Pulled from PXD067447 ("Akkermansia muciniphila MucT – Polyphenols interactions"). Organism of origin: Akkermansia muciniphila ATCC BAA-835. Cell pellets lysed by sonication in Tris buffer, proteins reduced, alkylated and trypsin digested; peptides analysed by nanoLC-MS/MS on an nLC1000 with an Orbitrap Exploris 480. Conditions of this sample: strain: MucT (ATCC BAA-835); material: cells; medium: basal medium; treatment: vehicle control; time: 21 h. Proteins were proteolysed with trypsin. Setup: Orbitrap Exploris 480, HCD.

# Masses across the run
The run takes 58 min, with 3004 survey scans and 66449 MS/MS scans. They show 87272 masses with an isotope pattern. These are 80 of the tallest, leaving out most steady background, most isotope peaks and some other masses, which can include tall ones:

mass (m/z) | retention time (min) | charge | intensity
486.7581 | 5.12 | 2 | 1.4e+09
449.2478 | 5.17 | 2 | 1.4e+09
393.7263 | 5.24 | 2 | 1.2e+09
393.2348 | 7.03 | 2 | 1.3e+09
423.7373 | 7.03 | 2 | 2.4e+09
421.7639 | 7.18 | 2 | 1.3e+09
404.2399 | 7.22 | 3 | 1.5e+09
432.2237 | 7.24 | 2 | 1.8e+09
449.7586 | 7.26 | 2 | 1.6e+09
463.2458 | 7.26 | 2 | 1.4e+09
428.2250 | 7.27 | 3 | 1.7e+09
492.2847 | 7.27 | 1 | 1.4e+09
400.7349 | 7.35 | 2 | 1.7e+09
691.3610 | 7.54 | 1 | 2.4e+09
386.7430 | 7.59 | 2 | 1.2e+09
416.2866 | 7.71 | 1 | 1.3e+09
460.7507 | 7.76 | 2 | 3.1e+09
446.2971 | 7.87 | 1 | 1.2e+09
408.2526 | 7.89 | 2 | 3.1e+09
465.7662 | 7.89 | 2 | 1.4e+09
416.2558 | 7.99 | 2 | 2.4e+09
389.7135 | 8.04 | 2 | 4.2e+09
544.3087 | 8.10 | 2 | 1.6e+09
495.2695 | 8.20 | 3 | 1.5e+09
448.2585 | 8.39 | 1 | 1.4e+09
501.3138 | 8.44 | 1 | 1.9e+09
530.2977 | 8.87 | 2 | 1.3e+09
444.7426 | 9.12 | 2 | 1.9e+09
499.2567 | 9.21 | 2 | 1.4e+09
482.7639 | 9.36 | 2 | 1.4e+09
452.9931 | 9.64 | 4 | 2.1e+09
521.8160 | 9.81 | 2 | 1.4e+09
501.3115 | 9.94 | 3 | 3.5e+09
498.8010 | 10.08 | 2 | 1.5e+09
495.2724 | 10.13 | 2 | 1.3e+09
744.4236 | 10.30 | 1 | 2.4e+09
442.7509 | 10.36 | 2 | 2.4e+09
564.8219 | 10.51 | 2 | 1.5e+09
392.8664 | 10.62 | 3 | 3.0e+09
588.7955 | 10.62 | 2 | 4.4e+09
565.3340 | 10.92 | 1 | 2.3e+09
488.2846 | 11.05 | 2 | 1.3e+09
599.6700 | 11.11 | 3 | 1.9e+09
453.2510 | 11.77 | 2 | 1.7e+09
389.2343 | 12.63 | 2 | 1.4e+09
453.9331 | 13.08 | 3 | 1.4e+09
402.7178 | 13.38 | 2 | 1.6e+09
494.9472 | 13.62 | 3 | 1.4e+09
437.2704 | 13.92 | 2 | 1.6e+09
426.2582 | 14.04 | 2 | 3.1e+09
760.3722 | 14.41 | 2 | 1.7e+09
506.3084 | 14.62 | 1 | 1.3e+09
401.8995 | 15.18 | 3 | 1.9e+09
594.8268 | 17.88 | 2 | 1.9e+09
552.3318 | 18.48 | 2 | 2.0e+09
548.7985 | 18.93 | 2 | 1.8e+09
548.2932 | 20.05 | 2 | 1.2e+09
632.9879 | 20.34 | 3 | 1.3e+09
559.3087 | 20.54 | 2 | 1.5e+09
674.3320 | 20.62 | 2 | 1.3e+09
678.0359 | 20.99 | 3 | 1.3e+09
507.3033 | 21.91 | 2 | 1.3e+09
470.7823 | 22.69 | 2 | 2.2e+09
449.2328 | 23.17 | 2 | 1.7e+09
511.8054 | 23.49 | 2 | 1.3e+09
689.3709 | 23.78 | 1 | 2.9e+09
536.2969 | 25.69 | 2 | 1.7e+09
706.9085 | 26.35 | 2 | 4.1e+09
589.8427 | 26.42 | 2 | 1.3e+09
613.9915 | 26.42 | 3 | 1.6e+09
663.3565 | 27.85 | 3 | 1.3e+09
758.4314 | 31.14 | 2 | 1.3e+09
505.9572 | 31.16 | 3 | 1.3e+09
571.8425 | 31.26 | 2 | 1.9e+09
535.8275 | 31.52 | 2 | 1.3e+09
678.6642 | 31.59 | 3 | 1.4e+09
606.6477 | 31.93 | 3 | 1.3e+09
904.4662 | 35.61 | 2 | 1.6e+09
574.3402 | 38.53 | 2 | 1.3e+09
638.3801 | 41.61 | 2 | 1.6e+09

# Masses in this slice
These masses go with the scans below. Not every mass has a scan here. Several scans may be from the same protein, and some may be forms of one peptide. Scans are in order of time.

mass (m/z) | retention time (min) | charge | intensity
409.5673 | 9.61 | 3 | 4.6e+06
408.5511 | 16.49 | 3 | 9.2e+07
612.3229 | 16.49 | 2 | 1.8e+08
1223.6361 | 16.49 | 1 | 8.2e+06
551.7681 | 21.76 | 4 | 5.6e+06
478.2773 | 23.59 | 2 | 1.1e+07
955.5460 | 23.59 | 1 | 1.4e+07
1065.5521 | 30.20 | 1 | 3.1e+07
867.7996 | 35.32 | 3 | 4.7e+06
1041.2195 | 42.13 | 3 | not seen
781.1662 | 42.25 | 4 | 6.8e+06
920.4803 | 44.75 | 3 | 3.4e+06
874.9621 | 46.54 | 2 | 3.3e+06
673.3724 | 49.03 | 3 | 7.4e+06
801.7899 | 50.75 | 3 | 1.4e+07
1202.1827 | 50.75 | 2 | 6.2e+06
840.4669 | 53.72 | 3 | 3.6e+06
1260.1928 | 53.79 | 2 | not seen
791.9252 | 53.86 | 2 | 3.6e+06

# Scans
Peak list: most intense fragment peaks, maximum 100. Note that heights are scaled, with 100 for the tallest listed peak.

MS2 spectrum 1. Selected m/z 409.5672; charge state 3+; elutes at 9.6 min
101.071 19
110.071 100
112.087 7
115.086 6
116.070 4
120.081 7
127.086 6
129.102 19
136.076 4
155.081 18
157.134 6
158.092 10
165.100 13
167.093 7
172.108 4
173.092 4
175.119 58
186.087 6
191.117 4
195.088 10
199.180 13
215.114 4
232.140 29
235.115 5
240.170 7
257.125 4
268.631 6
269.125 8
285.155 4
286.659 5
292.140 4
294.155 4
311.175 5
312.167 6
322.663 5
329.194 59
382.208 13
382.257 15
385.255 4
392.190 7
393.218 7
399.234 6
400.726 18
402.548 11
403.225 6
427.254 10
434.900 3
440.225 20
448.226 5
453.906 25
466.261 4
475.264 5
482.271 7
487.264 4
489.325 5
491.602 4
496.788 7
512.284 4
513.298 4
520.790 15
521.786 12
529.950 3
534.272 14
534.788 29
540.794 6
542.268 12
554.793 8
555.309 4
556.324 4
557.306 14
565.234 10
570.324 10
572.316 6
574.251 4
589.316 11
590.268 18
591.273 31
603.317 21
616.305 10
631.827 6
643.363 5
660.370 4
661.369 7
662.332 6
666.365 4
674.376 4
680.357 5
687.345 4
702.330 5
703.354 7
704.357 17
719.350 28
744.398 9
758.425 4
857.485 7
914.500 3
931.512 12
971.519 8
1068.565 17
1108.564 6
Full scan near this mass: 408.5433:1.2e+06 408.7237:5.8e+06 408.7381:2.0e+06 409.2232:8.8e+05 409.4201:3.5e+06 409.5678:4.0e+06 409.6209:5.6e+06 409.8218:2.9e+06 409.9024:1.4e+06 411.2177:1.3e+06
Candidate: LAGQLKEQSPR
Probability: 90%
From: Hydroxyethylthiazole kinase (thiM, B2UP55)
Assigned peaks: 175.12 y1, 487.26 y4, 616.31 y5, 744.40 y6, 857.49 y7, 521.79 y9²⁺, 557.31 y10²⁺, 158.09 y1-NH3, 466.26 b5-NH3, 157.13 a2, 101.07 Imm-Q, 112.09 Imm-R-NH3

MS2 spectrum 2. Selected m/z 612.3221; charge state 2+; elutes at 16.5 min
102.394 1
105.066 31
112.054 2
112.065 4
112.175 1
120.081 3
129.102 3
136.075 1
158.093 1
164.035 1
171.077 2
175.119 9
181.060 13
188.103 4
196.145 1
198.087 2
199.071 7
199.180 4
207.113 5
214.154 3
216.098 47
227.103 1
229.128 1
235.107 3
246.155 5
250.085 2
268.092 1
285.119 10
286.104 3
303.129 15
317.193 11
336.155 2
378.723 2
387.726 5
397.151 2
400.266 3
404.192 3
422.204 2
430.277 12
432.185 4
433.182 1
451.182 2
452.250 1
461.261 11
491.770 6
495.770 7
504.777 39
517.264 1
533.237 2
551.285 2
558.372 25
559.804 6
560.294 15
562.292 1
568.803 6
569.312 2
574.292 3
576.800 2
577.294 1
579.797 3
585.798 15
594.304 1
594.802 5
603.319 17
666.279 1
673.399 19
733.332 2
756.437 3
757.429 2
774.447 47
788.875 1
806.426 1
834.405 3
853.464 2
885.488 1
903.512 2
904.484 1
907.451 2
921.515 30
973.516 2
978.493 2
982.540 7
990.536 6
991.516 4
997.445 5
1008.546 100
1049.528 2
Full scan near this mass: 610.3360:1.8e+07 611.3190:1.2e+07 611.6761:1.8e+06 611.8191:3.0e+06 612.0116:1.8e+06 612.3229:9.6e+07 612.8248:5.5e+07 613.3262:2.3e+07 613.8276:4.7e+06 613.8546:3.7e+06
Candidate: SQSFTDKLAAR
Probability: 99%
From: Orotidine-5'-phosphate decarboxylase (Amuc_1223, B2URG3)
Assigned peaks: 175.12 y1, 246.16 y2, 317.19 y3, 430.28 y4, 558.37 y5, 673.40 y6, 774.45 y7, 387.73 y7²⁺, 921.52 y8, 461.26 y8²⁺, 1008.55 y9, 504.78 y9²⁺, 568.80 y10²⁺, 216.10 b2, 303.13 b3, 666.28 b6, 907.45 b8, 978.49 b9, 1049.53 b10, 158.09 y1-NH3, 229.13 y2-NH3, 756.44 y7-H2O, 378.72 y7-H2O²⁺, 903.51 y8-H2O, 904.48 y8-NH3, 990.54 y9-H2O, 991.52 y9-NH3, 495.77 y9-H2O²⁺, 559.80 y10-H2O²⁺, 560.29 y10-NH3²⁺, 198.09 b2-H2O, 199.07 b2-NH3, 285.12 b3-H2O, 286.10 b3-NH3, 432.19 b4-H2O, 533.24 b5-H2O, 188.10 a2, 603.32 prec-H2O²⁺, 207.11 int SF-CO, 235.11 int SF, 336.16 int SFT, 451.18 int SFTD, 120.08 Imm-F

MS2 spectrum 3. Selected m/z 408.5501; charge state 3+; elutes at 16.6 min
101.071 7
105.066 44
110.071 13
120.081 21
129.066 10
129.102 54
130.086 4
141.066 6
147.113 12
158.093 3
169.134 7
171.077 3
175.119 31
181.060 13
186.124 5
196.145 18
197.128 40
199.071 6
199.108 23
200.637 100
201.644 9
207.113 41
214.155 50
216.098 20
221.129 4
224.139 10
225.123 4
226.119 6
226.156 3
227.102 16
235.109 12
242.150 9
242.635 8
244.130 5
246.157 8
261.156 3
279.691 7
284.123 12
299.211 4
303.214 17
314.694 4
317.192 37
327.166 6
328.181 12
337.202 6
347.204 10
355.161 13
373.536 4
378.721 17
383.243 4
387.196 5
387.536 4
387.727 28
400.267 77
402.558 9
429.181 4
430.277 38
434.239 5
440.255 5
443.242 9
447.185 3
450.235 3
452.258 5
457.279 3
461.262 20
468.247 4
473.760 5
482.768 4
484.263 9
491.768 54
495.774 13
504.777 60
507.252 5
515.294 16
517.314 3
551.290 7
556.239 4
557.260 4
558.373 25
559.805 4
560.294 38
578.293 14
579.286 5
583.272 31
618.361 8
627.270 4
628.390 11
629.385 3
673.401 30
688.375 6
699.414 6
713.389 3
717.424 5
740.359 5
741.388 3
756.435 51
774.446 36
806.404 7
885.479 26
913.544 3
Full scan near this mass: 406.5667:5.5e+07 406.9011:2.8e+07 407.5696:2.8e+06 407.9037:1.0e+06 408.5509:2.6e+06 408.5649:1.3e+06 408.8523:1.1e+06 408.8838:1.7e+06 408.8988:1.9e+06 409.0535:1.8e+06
Same neutral mass as scan 2, in a different charge state and at about the same time. Recurring here: that scan's y3, y4, y5, y6, y7, y7²⁺, y8²⁺ and y9²⁺.
Candidate: SQSFTDKLAAR
Probability: 99%
From: Orotidine-5'-phosphate decarboxylase (Amuc_1223, B2URG3)
Assigned peaks: 175.12 y1, 246.16 y2, 317.19 y3, 430.28 y4, 558.37 y5, 279.69 y5²⁺, 673.40 y6, 337.20 y6²⁺, 774.45 y7, 387.73 y7²⁺, 461.26 y8²⁺, 504.78 y9²⁺, 216.10 b2, 158.09 y1-NH3, 756.44 y7-H2O, 378.72 y7-H2O²⁺, 452.26 y8-H2O²⁺, 495.77 y9-H2O²⁺, 559.81 y10-H2O²⁺, 560.29 y10-NH3²⁺, 199.07 b2-NH3, 101.07 Imm-Q, 120.08 Imm-F
Another precursor seems to contribute: QLPEGALDPKR (3+, m/z 408.56): 242.15 b2, 303.21 y2, 400.27 y3, 468.25 b4, 515.29 y4, 699.41 y6, 885.48 y8

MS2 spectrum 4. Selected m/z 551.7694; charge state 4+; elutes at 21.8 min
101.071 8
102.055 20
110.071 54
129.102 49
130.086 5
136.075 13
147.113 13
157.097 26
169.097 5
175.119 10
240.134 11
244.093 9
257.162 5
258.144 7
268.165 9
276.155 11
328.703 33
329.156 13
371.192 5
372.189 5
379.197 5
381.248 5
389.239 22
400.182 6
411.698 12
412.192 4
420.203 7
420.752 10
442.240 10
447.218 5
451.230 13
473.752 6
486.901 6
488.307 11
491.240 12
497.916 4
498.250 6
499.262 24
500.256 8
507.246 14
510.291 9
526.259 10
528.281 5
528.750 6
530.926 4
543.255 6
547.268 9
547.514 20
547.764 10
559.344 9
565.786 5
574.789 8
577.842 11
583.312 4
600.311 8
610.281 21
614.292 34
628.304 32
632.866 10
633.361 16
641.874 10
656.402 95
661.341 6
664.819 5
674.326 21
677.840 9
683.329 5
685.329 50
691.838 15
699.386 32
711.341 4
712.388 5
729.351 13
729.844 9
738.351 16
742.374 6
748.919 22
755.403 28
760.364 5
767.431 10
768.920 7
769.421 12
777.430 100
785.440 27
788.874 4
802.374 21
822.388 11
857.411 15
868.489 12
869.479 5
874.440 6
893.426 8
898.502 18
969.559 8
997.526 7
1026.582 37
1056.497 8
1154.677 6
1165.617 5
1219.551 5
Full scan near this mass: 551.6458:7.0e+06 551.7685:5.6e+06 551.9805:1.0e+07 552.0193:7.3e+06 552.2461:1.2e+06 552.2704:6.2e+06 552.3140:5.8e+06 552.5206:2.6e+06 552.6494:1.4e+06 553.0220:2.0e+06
Candidate: RGDIGETQKYYAHAYFER
Probability: 99%
From: Orotidine-5'-phosphate decarboxylase (Amuc_1223, B2URG3)
Assigned peaks: 175.12 y1, 451.23 y3, 614.29 y4, 685.33 y5, 822.39 y6, 411.70 y6²⁺, 893.43 y7, 447.22 y7²⁺, 1056.50 y8, 528.75 y8²⁺, 1219.55 y9, 610.28 y9²⁺, 674.33 y10²⁺, 738.35 y11²⁺, 788.87 y12²⁺, 526.26 y12³⁺, 329.16 b3, 442.24 b4, 499.26 b5, 628.30 b6, 729.35 b7, 857.41 b8, 574.79 b10²⁺, 691.84 b12²⁺, 760.36 b13²⁺, 507.25 b13³⁺, 530.93 b14³⁺, 729.84 y11-NH3²⁺, 711.34 b7-H2O, 420.20 b8-H2O²⁺, 565.79 b10-H2O²⁺, 600.31 a6, 547.27 prec-H2O⁴⁺, 547.51 prec-NH3⁴⁺, 101.07 Imm-Q, 102.06 Imm-E, 110.07 Imm-H, 136.08 Imm-Y, 547.76 prec-NH3⁴⁺ isotope
Another precursor seems to contribute: VGVDQKGAIEPAVLEK (3+, m/z 551.65): 147.11 y1, 157.10 b2, 276.16 y2, 371.19 b4, 389.24 y3, 488.31 y4, 559.34 y5, 656.40 y6, 755.40 b8, 785.44 y7, 868.49 b9, 969.56 y9, 997.53 b10, 1026.58 y10, 1154.68 y11, 1165.62 b12

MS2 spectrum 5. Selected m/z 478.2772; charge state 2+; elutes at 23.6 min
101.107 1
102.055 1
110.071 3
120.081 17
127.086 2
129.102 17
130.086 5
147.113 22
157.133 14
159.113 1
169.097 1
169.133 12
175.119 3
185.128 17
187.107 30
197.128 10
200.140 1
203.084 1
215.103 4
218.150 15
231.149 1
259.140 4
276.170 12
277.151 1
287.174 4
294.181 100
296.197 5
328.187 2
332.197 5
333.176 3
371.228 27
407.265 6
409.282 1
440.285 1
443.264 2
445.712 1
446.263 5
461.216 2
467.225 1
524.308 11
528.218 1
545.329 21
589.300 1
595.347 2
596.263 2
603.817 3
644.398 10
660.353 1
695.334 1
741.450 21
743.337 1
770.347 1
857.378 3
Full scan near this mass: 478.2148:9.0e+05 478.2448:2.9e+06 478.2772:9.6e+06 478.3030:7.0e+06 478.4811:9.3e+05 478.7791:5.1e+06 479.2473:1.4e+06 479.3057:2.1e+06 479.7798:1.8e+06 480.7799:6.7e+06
Candidate: DVPVVLDAK
Probability: 99%
From: Orotidine-5'-phosphate decarboxylase (Amuc_1223, B2URG3)
Assigned peaks: 147.11 y1, 218.15 y2, 333.18 y3, 446.26 y4, 545.33 y5, 644.40 y6, 741.45 y7, 371.23 y7²⁺, 215.10 b2, 129.10 y1-H2O, 130.09 y1-NH3, 200.14 y2-H2O, 187.11 a2, 296.20 int VPV, 328.19 int VLD, 409.28 int PVVL, 524.31 int PVVLD, 595.35 int PVVLDA, 101.11 Imm-K

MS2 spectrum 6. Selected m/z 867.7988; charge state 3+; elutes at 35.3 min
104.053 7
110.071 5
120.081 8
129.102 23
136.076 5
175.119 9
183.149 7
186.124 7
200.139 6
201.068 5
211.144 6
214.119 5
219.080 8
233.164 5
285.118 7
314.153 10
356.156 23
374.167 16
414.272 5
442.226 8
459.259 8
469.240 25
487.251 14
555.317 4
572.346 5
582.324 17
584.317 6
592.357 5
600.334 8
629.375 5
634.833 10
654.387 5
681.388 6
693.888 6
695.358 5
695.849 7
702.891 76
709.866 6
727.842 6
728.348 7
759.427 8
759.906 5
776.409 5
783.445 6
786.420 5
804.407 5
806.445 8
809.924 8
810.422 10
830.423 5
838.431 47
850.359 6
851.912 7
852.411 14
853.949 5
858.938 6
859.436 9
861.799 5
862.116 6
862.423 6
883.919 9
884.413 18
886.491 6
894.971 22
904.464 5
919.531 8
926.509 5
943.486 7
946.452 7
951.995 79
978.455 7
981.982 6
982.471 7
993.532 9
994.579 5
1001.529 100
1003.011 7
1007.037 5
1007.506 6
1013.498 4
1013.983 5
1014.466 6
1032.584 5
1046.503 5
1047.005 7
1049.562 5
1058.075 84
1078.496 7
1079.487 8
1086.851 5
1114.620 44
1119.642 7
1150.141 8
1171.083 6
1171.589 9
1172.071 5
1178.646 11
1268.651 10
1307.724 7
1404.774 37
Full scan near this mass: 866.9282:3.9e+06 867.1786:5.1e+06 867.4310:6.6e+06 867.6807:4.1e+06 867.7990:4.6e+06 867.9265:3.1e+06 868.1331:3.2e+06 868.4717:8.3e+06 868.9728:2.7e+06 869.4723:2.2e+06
Candidate: SGTGALLVNLGTVTREQGAAMQTAVR
Probability: 99%
From: Hydroxyethylthiazole kinase (thiM, B2UP55)
Assigned peaks: 175.12 y1, 776.41 y7, 904.46 y9, 709.87 y13²⁺, 809.92 y15²⁺, 838.43 y16²⁺, 894.97 y17²⁺, 952.00 y18²⁺, 1001.53 y19²⁺, 1058.08 y20²⁺, 1114.62 y21²⁺, 1150.14 y22²⁺, 1178.65 y23²⁺, 374.17 b5, 487.25 b6, 600.33 b7, 830.42 y8-NH3, 943.49 y18-NH3²⁺, 1049.56 y20-NH3²⁺, 285.12 b4-H2O, 356.16 b5-H2O, 469.24 b6-H2O, 582.32 b7-H2O, 681.39 b8-H2O, 459.26 a6, 861.80 prec-H2O³⁺, 862.12 prec-NH3³⁺, 186.12 int VN-CO, 214.12 int VN, 104.05 Imm-M, 810.42 y15²⁺ isotope
Another precursor seems to contribute: MSIPSTSLLVDSMVKK (2+, m/z 868.48): 219.08 b2, 806.45 y7, 919.53 y8, 1119.64 y10, 1307.72 y12, 1404.77 y13

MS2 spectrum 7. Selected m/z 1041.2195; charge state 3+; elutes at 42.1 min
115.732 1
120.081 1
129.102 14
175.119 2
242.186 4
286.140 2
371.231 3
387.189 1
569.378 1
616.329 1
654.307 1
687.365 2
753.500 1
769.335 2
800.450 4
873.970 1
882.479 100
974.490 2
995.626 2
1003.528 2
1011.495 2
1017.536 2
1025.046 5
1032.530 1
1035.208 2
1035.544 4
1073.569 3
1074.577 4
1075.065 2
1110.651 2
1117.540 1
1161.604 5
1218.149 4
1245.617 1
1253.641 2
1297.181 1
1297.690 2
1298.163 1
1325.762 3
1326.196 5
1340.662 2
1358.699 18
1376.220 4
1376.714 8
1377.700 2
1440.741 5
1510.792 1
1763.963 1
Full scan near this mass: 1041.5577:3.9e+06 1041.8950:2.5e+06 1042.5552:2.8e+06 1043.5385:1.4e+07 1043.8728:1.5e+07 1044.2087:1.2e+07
Candidate: IKETGSALC(pam)VGLDPRPGMDDLEAIPALLR
Probability: 90%
From: Orotidine-5'-phosphate decarboxylase (Amuc_1223, B2URG3)
Assigned peaks: 175.12 y1, 569.38 y5, 753.50 y7, 995.63 y9, 1110.65 y10, 1510.79 y14, 1763.96 y16, 882.48 y16²⁺, 1025.05 y19²⁺, 1074.58 y20²⁺, 1161.60 y21²⁺, 1218.15 y22²⁺, 1297.18 y24²⁺, 1376.22 y26²⁺, 1440.74 y27²⁺, 1003.53 y28³⁺, 242.19 b2, 371.23 b3, 616.33 b6, 687.37 b7, 800.45 b8, 974.49 b9, 1073.57 b10, 1358.70 b13, 873.97 y16-NH3²⁺, 1035.21 prec-H2O³⁺, 1035.54 prec-NH3³⁺, 286.14 int GLD, 654.31 int PRPGMD, 1297.69 y24²⁺ isotope, 1376.71 y26²⁺ isotope

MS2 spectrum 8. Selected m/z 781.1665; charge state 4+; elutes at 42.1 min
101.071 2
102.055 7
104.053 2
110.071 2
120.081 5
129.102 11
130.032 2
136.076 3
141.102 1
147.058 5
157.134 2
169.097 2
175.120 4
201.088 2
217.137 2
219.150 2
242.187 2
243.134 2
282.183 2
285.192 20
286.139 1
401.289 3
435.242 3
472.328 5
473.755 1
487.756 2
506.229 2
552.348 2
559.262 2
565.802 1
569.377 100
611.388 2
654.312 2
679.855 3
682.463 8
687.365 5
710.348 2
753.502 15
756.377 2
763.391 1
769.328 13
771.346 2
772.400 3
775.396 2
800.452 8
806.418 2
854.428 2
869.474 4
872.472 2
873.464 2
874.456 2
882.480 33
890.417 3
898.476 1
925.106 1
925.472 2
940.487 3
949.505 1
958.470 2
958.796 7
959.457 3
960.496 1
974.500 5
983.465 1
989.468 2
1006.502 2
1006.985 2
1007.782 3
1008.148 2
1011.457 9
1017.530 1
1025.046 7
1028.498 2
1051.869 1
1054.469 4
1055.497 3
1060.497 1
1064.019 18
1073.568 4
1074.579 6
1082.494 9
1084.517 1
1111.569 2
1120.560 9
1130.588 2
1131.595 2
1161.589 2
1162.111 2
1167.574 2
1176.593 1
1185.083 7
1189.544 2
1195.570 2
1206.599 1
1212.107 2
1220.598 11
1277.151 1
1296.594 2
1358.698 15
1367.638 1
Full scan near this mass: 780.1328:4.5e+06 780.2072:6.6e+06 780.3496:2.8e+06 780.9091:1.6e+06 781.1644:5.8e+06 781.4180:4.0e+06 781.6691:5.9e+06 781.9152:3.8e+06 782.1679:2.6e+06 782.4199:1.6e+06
The same neutral mass as scan 7, in a different charge state and at about the same time. The peaks in common include scan 7's b13, y1, y5, y7, y16²⁺, y19²⁺, y20²⁺ and y21²⁺.
Candidate: IKETGSALC(pam)VGLDPRPGMDDLEAIPALLR
Probability: 90%
From: Orotidine-5'-phosphate decarboxylase (Amuc_1223, B2URG3)
Assigned peaks: 175.12 y1, 401.29 y3, 472.33 y4, 569.38 y5, 285.19 y5²⁺, 682.46 y6, 753.50 y7, 882.48 y16²⁺, 1025.05 y19²⁺, 1074.58 y20²⁺, 1161.59 y21²⁺, 242.19 b2, 687.37 b7, 800.45 b8, 974.50 b9, 487.76 b9²⁺, 1073.57 b10, 1130.59 b11, 565.80 b11²⁺, 1358.70 b13, 679.86 b13²⁺, 1006.50 b19²⁺, 1064.02 b20²⁺, 1120.56 b21²⁺, 1185.08 b22²⁺, 1220.60 b23²⁺, 1277.15 b24²⁺, 552.35 y5-NH3, 873.46 y16-H2O²⁺, 874.46 b17-H2O²⁺, 940.49 b18-NH3²⁺, 1055.50 b20-NH3²⁺, 141.10 int PA-CO, 169.10 int PA, 201.09 int EA, 243.13 int LE, 282.18 int AIP, 286.14 int GLD, 102.06 Imm-E, 104.05 Imm-M, 1131.60 b11 isotope

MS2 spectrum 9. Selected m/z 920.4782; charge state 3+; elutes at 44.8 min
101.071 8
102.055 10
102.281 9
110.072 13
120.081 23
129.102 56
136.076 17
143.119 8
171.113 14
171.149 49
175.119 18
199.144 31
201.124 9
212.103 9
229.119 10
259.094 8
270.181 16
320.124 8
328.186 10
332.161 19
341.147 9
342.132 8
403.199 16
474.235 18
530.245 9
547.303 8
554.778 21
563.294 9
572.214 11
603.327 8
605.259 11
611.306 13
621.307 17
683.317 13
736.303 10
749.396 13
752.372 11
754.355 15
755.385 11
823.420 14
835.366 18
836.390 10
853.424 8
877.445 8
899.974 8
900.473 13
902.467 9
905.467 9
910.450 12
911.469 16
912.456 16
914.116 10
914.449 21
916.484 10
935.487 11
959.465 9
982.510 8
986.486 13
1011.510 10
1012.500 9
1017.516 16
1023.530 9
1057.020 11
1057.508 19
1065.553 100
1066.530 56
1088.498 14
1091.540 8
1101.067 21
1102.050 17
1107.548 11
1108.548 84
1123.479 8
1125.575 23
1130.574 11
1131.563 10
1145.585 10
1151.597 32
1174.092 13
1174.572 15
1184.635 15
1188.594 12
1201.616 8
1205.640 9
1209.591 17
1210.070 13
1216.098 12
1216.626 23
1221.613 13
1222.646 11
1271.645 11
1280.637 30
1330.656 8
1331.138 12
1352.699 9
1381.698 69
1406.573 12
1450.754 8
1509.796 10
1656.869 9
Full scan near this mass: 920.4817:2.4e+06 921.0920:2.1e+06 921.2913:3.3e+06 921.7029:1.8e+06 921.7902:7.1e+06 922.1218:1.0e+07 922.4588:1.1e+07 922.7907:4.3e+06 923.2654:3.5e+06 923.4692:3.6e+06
Candidate: VVEETAPYAAAFKPNIAYFEAMGLR via the M+1 peak
Probability: 90%
From: Orotidine-5'-phosphate decarboxylase (Amuc_1223, B2URG3)
Assigned peaks: 175.12 y1, 547.30 y5, 823.42 y7, 986.49 y8, 1057.51 y9, 1381.70 y12, 1509.80 y13, 755.39 y13²⁺, 1656.87 y14, 899.97 y16²⁺, 935.49 y17²⁺, 1065.55 y19²⁺, 1101.07 y20²⁺, 1151.60 y21²⁺, 1216.10 y22²⁺, 1280.64 y23²⁺, 199.14 b2, 328.19 b3, 403.20 y7-H2O²⁺, 1057.02 y19-NH3²⁺, 1271.65 y23-H2O²⁺, 611.31 b6-H2O, 171.15 a2, 914.12 prec-H2O³⁺, 914.45 prec-NH3³⁺, 332.16 int APY, 474.24 int PYAAA, 621.31 int PYAAAF, 102.06 Imm-E, 120.08 Imm-F, 136.08 Imm-Y, 900.47 y16²⁺ isotope

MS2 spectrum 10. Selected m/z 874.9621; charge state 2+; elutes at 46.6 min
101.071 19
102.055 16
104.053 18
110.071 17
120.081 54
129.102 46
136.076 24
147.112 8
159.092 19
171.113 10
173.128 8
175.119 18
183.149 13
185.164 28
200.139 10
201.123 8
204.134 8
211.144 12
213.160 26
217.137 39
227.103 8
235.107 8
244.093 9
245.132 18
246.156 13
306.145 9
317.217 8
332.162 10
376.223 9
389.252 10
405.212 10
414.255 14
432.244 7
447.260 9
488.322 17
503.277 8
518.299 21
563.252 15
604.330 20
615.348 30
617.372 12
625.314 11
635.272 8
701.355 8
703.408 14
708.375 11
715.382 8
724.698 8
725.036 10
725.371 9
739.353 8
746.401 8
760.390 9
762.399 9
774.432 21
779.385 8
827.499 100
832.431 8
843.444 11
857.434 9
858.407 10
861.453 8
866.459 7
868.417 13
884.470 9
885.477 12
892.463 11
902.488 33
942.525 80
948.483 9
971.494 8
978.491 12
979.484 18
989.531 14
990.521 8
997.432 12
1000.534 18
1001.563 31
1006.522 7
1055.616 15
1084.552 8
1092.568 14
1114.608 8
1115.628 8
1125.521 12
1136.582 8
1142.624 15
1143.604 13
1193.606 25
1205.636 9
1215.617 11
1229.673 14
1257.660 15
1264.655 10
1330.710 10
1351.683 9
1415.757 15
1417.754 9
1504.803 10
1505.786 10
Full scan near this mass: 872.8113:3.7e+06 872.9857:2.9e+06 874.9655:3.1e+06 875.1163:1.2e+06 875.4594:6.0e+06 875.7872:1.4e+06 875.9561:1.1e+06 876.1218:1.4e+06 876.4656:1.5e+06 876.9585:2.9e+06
Candidate: MLSSTDLVQAVTADLGK
Probability: 99%
From: Hydroxyethylthiazole kinase (thiM, B2UP55)
Assigned peaks: 147.11 y1, 204.13 y2, 317.22 y3, 432.24 y4, 503.28 y5, 604.33 y6, 703.41 y7, 774.43 y8, 902.49 y9, 1001.56 y10, 1229.67 y12, 615.35 y12²⁺, 1330.71 y13, 1417.75 y14, 1504.80 y15, 245.13 b2, 332.16 b3, 635.27 b6, 129.10 y1-H2O, 884.47 y9-H2O, 885.48 y9-NH3, 217.14 a2, 866.46 prec-NH3²⁺, 101.07 Imm-Q, 104.05 Imm-M

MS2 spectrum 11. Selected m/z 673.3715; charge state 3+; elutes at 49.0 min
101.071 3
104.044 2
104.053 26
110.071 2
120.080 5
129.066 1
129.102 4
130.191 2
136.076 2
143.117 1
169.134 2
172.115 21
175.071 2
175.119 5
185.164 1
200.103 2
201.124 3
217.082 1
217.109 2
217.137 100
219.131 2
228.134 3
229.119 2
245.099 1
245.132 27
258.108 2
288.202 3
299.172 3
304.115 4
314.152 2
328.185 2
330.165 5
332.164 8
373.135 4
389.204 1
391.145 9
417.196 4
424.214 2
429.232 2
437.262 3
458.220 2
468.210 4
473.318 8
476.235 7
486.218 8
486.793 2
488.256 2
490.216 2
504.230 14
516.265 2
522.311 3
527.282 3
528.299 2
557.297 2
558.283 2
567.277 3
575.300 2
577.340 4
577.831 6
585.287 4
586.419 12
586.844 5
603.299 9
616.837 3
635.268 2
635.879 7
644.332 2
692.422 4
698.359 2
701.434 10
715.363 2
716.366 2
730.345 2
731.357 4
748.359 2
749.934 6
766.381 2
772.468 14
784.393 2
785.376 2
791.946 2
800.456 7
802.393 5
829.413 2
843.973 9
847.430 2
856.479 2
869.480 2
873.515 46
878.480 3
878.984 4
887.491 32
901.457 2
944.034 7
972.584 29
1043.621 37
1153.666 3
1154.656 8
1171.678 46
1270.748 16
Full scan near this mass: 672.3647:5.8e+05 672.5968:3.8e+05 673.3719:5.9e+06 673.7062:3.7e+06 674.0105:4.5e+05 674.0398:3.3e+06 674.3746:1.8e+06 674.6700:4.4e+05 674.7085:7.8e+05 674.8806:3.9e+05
Compared with scan 10, the neutral mass is about 269.18 Da heavier. The peaks in common include scan 10's b2, b3 and b6. Shifted by that mass: scan 10's y2 to 473.32 (y4 here), y4 to 701.43 (y6 here), y5 to 772.47 (y7 here), y6 to 873.52 (y8 here), y7 to 972.58 (y9 here).
Candidate: MLSSTDLVQAVTADLGKIR
Probability: 99%
From: Hydroxyethylthiazole kinase (thiM, B2UP55)
Assigned peaks: 175.12 y1, 288.20 y2, 473.32 y4, 701.43 y6, 772.47 y7, 873.52 y8, 437.26 y8²⁺, 972.58 y9, 486.79 y9²⁺, 1043.62 y10, 522.31 y10²⁺, 1171.68 y11, 1270.75 y12, 635.88 y12²⁺, 692.42 y13²⁺, 749.93 y14²⁺, 800.46 y15²⁺, 843.97 y16²⁺, 887.49 y17²⁺, 944.03 y18²⁺, 245.13 b2, 332.16 b3, 635.27 b6, 748.36 b7, 847.43 b8, 1153.67 y11-H2O, 1154.66 y11-NH3, 577.34 y11-H2O²⁺, 577.83 y11-NH3²⁺, 791.95 y15-NH3²⁺, 878.48 y17-H2O²⁺, 878.98 y17-NH3²⁺, 314.15 b3-H2O, 730.35 b7-H2O, 829.41 b8-H2O, 217.14 a2, 175.07 int SS, 200.10 int QA, 201.12 int LS, 217.08 int TD, 228.13 int VQ, 229.12 int DL, 299.17 int VQA, 304.12 int STD, 328.19 int DLV, 330.17 int TDL, 389.20 int LSST, 391.15 int SSTD, 417.20 int STDL, 429.23 int TDLV, 101.07 Imm-Q, 104.05 Imm-M

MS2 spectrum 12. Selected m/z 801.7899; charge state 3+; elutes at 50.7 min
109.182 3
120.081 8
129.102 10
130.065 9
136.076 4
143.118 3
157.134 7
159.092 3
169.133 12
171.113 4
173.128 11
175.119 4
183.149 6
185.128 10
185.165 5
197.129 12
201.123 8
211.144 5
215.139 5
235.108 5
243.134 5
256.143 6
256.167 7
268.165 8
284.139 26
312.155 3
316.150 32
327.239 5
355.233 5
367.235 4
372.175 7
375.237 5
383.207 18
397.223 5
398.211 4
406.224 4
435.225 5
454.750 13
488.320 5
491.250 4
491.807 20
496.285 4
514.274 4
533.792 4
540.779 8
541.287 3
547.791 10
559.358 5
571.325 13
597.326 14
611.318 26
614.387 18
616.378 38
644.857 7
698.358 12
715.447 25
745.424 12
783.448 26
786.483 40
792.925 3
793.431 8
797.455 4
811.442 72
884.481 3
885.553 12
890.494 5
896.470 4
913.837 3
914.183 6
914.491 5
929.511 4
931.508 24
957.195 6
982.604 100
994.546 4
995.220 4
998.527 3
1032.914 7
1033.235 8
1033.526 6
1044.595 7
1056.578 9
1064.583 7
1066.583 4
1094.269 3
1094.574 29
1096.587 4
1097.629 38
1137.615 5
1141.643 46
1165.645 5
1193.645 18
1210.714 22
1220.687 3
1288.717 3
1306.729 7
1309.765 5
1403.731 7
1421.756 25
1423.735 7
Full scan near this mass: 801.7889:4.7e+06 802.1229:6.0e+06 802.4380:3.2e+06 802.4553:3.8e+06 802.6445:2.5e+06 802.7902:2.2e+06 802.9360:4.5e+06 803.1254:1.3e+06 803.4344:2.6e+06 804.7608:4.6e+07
Candidate: EANRLNIPWVLDPVAVGALSLR
Probability: 99%
From: Hydroxyethylthiazole kinase (thiM, B2UP55)
Assigned peaks: 175.12 y1, 375.24 y3, 488.32 y4, 559.36 y5, 616.38 y6, 715.45 y7, 786.48 y8, 885.55 y9, 982.60 y10, 491.81 y10²⁺, 1097.63 y11, 1210.71 y12, 698.36 b6, 811.44 b7, 406.22 b7²⁺, 454.75 b8²⁺, 1094.57 b9, 547.79 b9²⁺, 1193.65 b10, 597.33 b10²⁺, 1306.73 b11, 1421.76 b12, 793.43 b7-H2O, 397.22 b7-H2O²⁺, 1288.72 b11-H2O, 644.86 b11-H2O²⁺, 914.49 b17-NH3²⁺, 783.45 a7, 1066.58 a9, 1165.65 a10, 143.12 int VA-CO, 157.13 int AL-CO, 169.13 int PV-CO, 171.11 int VA, 183.15 int IP-CO, 185.13 int AL, 197.13 int PV, 211.14 int IP, 256.14 int PW-CO, 268.17 int PVA, 284.14 int PW, 312.16 int DPV, 367.24 int PVAV, 383.21 int PWV, 611.32 int PWVLD, 159.09 Imm-W
Another precursor seems to contribute: SLDFPIWMPSALVK (2+, m/z 802.43): 201.12 b2, 316.15 b3, 614.39 y6, 745.42 y7, 931.51 y8, 1044.60 y9, 1141.64 y10, 1403.73 y12

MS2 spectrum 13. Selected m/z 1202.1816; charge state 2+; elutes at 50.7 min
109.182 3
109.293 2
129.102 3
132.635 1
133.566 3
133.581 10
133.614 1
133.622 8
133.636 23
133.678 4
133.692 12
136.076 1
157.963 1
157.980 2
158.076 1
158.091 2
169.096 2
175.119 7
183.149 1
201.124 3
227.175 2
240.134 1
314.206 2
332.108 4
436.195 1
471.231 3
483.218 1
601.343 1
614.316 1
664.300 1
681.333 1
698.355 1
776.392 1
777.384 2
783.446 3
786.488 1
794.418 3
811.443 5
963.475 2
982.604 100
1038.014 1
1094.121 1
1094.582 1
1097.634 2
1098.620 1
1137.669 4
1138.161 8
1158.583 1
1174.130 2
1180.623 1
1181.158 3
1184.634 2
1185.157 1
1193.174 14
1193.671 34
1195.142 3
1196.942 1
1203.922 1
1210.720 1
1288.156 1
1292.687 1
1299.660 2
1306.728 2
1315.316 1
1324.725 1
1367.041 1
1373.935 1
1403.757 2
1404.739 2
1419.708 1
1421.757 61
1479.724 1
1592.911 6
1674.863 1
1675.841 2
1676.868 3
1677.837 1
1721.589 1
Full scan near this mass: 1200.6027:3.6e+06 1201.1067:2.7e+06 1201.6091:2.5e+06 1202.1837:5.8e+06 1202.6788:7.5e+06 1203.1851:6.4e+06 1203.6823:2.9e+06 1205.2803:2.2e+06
The same neutral mass as scan 12, in a different charge state and at about the same time. Recurring here: scan 12's b9, b11, b12, y1, y8, y10, y11 and y12.
Candidate: EANRLNIPWVLDPVAVGALSLR
Probability: 90%
From: Hydroxyethylthiazole kinase (thiM, B2UP55)
Assigned peaks: 175.12 y1, 786.49 y8, 982.60 y10, 1097.63 y11, 1210.72 y12, 1592.91 y15, 1137.67 y21²⁺, 471.23 b4, 698.36 b6, 811.44 b7, 1094.58 b9, 1306.73 b11, 1421.76 b12, 158.09 y1-NH3, 681.33 b6-NH3, 794.42 b7-NH3, 1403.76 b12-H2O, 1404.74 b12-NH3, 783.45 a7, 1193.17 prec-H2O²⁺, 1193.67 prec-NH3²⁺, 201.12 int LS, 314.21 int LSL, 1138.16 y21²⁺ isotope

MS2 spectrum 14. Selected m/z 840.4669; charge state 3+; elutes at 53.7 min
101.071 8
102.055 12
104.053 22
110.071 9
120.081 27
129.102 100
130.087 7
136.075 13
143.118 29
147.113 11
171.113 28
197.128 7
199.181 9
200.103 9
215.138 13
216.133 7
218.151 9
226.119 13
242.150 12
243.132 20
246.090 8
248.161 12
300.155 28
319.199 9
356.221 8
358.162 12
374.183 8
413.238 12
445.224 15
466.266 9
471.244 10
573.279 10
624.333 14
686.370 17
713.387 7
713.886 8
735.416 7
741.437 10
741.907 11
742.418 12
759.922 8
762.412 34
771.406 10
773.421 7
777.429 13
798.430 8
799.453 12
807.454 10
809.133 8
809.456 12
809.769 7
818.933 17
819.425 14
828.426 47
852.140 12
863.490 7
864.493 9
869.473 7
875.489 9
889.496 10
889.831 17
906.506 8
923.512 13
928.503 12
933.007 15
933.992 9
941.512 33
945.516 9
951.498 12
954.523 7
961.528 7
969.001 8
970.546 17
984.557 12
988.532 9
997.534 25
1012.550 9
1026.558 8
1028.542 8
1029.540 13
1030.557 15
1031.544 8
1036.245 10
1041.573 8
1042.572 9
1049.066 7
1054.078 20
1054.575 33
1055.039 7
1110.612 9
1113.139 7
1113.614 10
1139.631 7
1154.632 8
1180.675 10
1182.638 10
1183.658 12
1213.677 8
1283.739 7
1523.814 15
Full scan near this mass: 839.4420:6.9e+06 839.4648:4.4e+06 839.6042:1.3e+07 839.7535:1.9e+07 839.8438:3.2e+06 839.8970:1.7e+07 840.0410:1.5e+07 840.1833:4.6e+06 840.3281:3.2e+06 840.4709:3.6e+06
Relative to scan 5, this peptide measures about 1563.84 Da heavier. The peaks in common include that scan's y1, y2 and y7.
Candidate: GLEILEDLLPDMPKDVPVVLDAK
Probability: 90%
From: Orotidine-5'-phosphate decarboxylase (Amuc_1223, B2URG3)
Assigned peaks: 147.11 y1, 218.15 y2, 741.44 y7, 1180.68 y11, 713.89 y13²⁺, 1523.81 y14, 762.41 y14²⁺, 875.49 y16²⁺, 933.01 y17²⁺, 997.53 y18²⁺, 1054.08 y19²⁺, 1110.61 y20²⁺, 171.11 b2, 300.16 b3, 413.24 b4, 129.10 y1-H2O, 130.09 y1-NH3, 988.53 y18-H2O²⁺, 1028.54 b19-H2O²⁺, 143.12 a2, 358.16 int LED, 471.24 int ILED, 102.06 Imm-E, 104.05 Imm-M, 1054.58 y19²⁺ isotope

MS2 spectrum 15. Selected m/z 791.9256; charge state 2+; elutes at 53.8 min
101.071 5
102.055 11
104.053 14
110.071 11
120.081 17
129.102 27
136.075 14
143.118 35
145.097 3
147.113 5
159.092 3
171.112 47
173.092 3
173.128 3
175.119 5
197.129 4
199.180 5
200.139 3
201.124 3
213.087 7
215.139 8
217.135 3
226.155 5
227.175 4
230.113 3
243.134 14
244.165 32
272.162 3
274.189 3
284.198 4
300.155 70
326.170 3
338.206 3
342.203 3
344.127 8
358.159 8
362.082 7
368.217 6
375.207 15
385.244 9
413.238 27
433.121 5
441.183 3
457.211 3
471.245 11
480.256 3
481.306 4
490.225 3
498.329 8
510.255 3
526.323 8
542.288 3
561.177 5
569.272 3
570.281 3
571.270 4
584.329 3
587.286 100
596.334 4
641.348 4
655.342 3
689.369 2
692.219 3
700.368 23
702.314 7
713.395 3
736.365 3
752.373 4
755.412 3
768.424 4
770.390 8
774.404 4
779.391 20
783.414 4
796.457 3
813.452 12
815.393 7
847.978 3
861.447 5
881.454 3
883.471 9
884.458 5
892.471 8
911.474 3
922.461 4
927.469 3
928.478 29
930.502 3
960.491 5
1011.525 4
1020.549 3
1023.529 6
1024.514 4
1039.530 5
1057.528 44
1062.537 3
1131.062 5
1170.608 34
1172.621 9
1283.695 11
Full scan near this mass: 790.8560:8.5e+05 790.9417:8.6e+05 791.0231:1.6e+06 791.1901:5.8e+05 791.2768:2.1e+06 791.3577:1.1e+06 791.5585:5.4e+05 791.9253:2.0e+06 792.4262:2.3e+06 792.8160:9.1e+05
Compared with scan 14, this peptide measures about 936.54 Da lighter. Recurring here: that scan's b2, b3, b4 and y1. Moved by the same mass: scan 14's y14 to 587.29 (y5 here).
Candidate: GLEILEDLLPDMPK
Probability: 99%
From: Orotidine-5'-phosphate decarboxylase (Amuc_1223, B2URG3)
Assigned peaks: 147.11 y1, 244.17 y2, 375.21 y3, 587.29 y5, 700.37 y6, 813.45 y7, 928.48 y8, 1057.53 y9, 1170.61 y10, 1283.70 y11, 171.11 b2, 300.16 b3, 413.24 b4, 526.32 b5, 770.39 b7, 883.47 b8, 129.10 y1-H2O, 226.16 y2-H2O, 569.27 y5-H2O, 752.37 b7-H2O, 143.12 a2, 272.16 a3, 385.24 a4, 498.33 a5, 783.41 prec-NH3²⁺, 199.18 int IL-CO, 213.09 int PD, 215.14 int LE-CO, 227.18 int IL, 243.13 int LE, 326.17 int LPD, 342.20 int DLL, 344.13 int PDM, 358.16 int LED, 441.18 int PDMP, 457.21 int LPDM, 471.25 int ILED, 102.06 Imm-E, 104.05 Imm-M

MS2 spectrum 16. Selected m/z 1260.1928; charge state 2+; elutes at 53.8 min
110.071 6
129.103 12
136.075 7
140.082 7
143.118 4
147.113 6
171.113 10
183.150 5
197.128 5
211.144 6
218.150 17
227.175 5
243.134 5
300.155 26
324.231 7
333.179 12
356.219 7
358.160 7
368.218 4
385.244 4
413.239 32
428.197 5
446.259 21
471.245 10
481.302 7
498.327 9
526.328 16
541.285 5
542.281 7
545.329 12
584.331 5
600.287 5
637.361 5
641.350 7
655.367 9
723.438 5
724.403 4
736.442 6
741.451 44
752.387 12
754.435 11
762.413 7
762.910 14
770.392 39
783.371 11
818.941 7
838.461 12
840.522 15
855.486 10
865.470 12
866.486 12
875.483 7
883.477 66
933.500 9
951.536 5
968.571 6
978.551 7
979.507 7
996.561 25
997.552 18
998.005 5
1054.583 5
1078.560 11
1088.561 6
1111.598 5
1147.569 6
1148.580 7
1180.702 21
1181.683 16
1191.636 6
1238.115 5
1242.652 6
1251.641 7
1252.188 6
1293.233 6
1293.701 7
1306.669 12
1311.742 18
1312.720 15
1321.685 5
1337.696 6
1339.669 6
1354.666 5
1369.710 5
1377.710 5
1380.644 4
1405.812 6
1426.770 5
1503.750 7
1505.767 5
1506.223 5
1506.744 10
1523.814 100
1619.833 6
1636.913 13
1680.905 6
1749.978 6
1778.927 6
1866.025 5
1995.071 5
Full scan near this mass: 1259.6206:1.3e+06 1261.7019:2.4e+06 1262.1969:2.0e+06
Same neutral mass as scan 14, at another charge and at about the same time. The peaks in common include scan 14's b3, b4, y1, y2, y7, y14, y14²⁺ and y16²⁺.
Candidate: GLEILEDLLPDMPKDVPVVLDAK
Probability: 99%
From: Orotidine-5'-phosphate decarboxylase (Amuc_1223, B2URG3)
Assigned peaks: 147.11 y1, 218.15 y2, 333.18 y3, 446.26 y4, 545.33 y5, 741.45 y7, 840.52 y8, 1180.70 y11, 1311.74 y12, 1426.77 y13, 1523.81 y14, 762.41 y14²⁺, 1636.91 y15, 818.94 y15²⁺, 1749.98 y16, 875.48 y16²⁺, 171.11 b2, 300.16 b3, 413.24 b4, 526.33 b5, 655.37 b6, 770.39 b7, 883.48 b8, 996.56 b9, 1339.67 b12, 1778.93 b16, 129.10 y1-H2O, 723.44 y7-H2O, 866.49 y16-H2O²⁺, 637.36 b6-H2O, 752.39 b7-H2O, 865.47 b8-H2O, 978.55 b9-H2O, 1321.69 b12-H2O, 979.51 b18-NH3²⁺, 143.12 a2, 385.24 a4, 498.33 a5, 855.49 a8, 968.57 a9, 183.15 int LP-CO, 197.13 int VP, 211.14 int LP, 227.18 int IL, 243.13 int LE, 324.23 int LLP, 356.22 int LEI, 358.16 int LED, 471.25 int ILED

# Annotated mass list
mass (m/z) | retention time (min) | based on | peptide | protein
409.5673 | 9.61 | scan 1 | LAGQLKEQSPR | thiM
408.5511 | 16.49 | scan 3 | SQSFTDKLAAR | Orotidine-5'-phosphate decarboxylase (B2URG3)
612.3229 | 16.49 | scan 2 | SQSFTDKLAAR | Orotidine-5'-phosphate decarboxylase (B2URG3)
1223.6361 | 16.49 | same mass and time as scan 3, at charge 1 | SQSFTDKLAAR | Orotidine-5'-phosphate decarboxylase (B2URG3)
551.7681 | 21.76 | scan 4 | RGDIGETQKYYAHAYFER | Orotidine-5'-phosphate decarboxylase (B2URG3)
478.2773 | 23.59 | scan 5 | DVPVVLDAK | Orotidine-5'-phosphate decarboxylase (B2URG3)
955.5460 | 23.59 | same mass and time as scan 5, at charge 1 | DVPVVLDAK | Orotidine-5'-phosphate decarboxylase (B2URG3)
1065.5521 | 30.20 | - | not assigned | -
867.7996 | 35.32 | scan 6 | SGTGALLVNLGTVTREQGAAMQTAVR | thiM
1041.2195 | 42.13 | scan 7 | IKETGSALC(pam)VGLDPRPGMDDLEAIPALLR | Orotidine-5'-phosphate decarboxylase (B2URG3)
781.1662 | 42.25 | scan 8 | IKETGSALC(pam)VGLDPRPGMDDLEAIPALLR | Orotidine-5'-phosphate decarboxylase (B2URG3)
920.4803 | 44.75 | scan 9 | VVEETAPYAAAFKPNIAYFEAMGLR via the M+1 peak | Orotidine-5'-phosphate decarboxylase (B2URG3)
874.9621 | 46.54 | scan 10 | MLSSTDLVQAVTADLGK | thiM
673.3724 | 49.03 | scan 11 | MLSSTDLVQAVTADLGKIR | thiM
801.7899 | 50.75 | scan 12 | EANRLNIPWVLDPVAVGALSLR | thiM
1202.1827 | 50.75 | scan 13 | EANRLNIPWVLDPVAVGALSLR | thiM
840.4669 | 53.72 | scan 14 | GLEILEDLLPDMPKDVPVVLDAK | Orotidine-5'-phosphate decarboxylase (B2URG3)
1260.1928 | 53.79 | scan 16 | GLEILEDLLPDMPKDVPVVLDAK | Orotidine-5'-phosphate decarboxylase (B2URG3)
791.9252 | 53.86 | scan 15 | GLEILEDLLPDMPK | Orotidine-5'-phosphate decarboxylase (B2URG3)

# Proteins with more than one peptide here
- Scans 1, 6, 10, 11, 12 and 13: 5 peptides of Hydroxyethylthiazole kinase (thiM, B2UP55). These scans cover residues 1-19, 63-110 and 113-123 of its 271 residues.
- Scans 2, 3, 4, 5, 7, 8, 9, 14, 15 and 16: 7 peptides of Orotidine-5'-phosphate decarboxylase (Amuc_1223, B2URG3). These scans cover residues 5-44 and 46-111 of its 264 residues.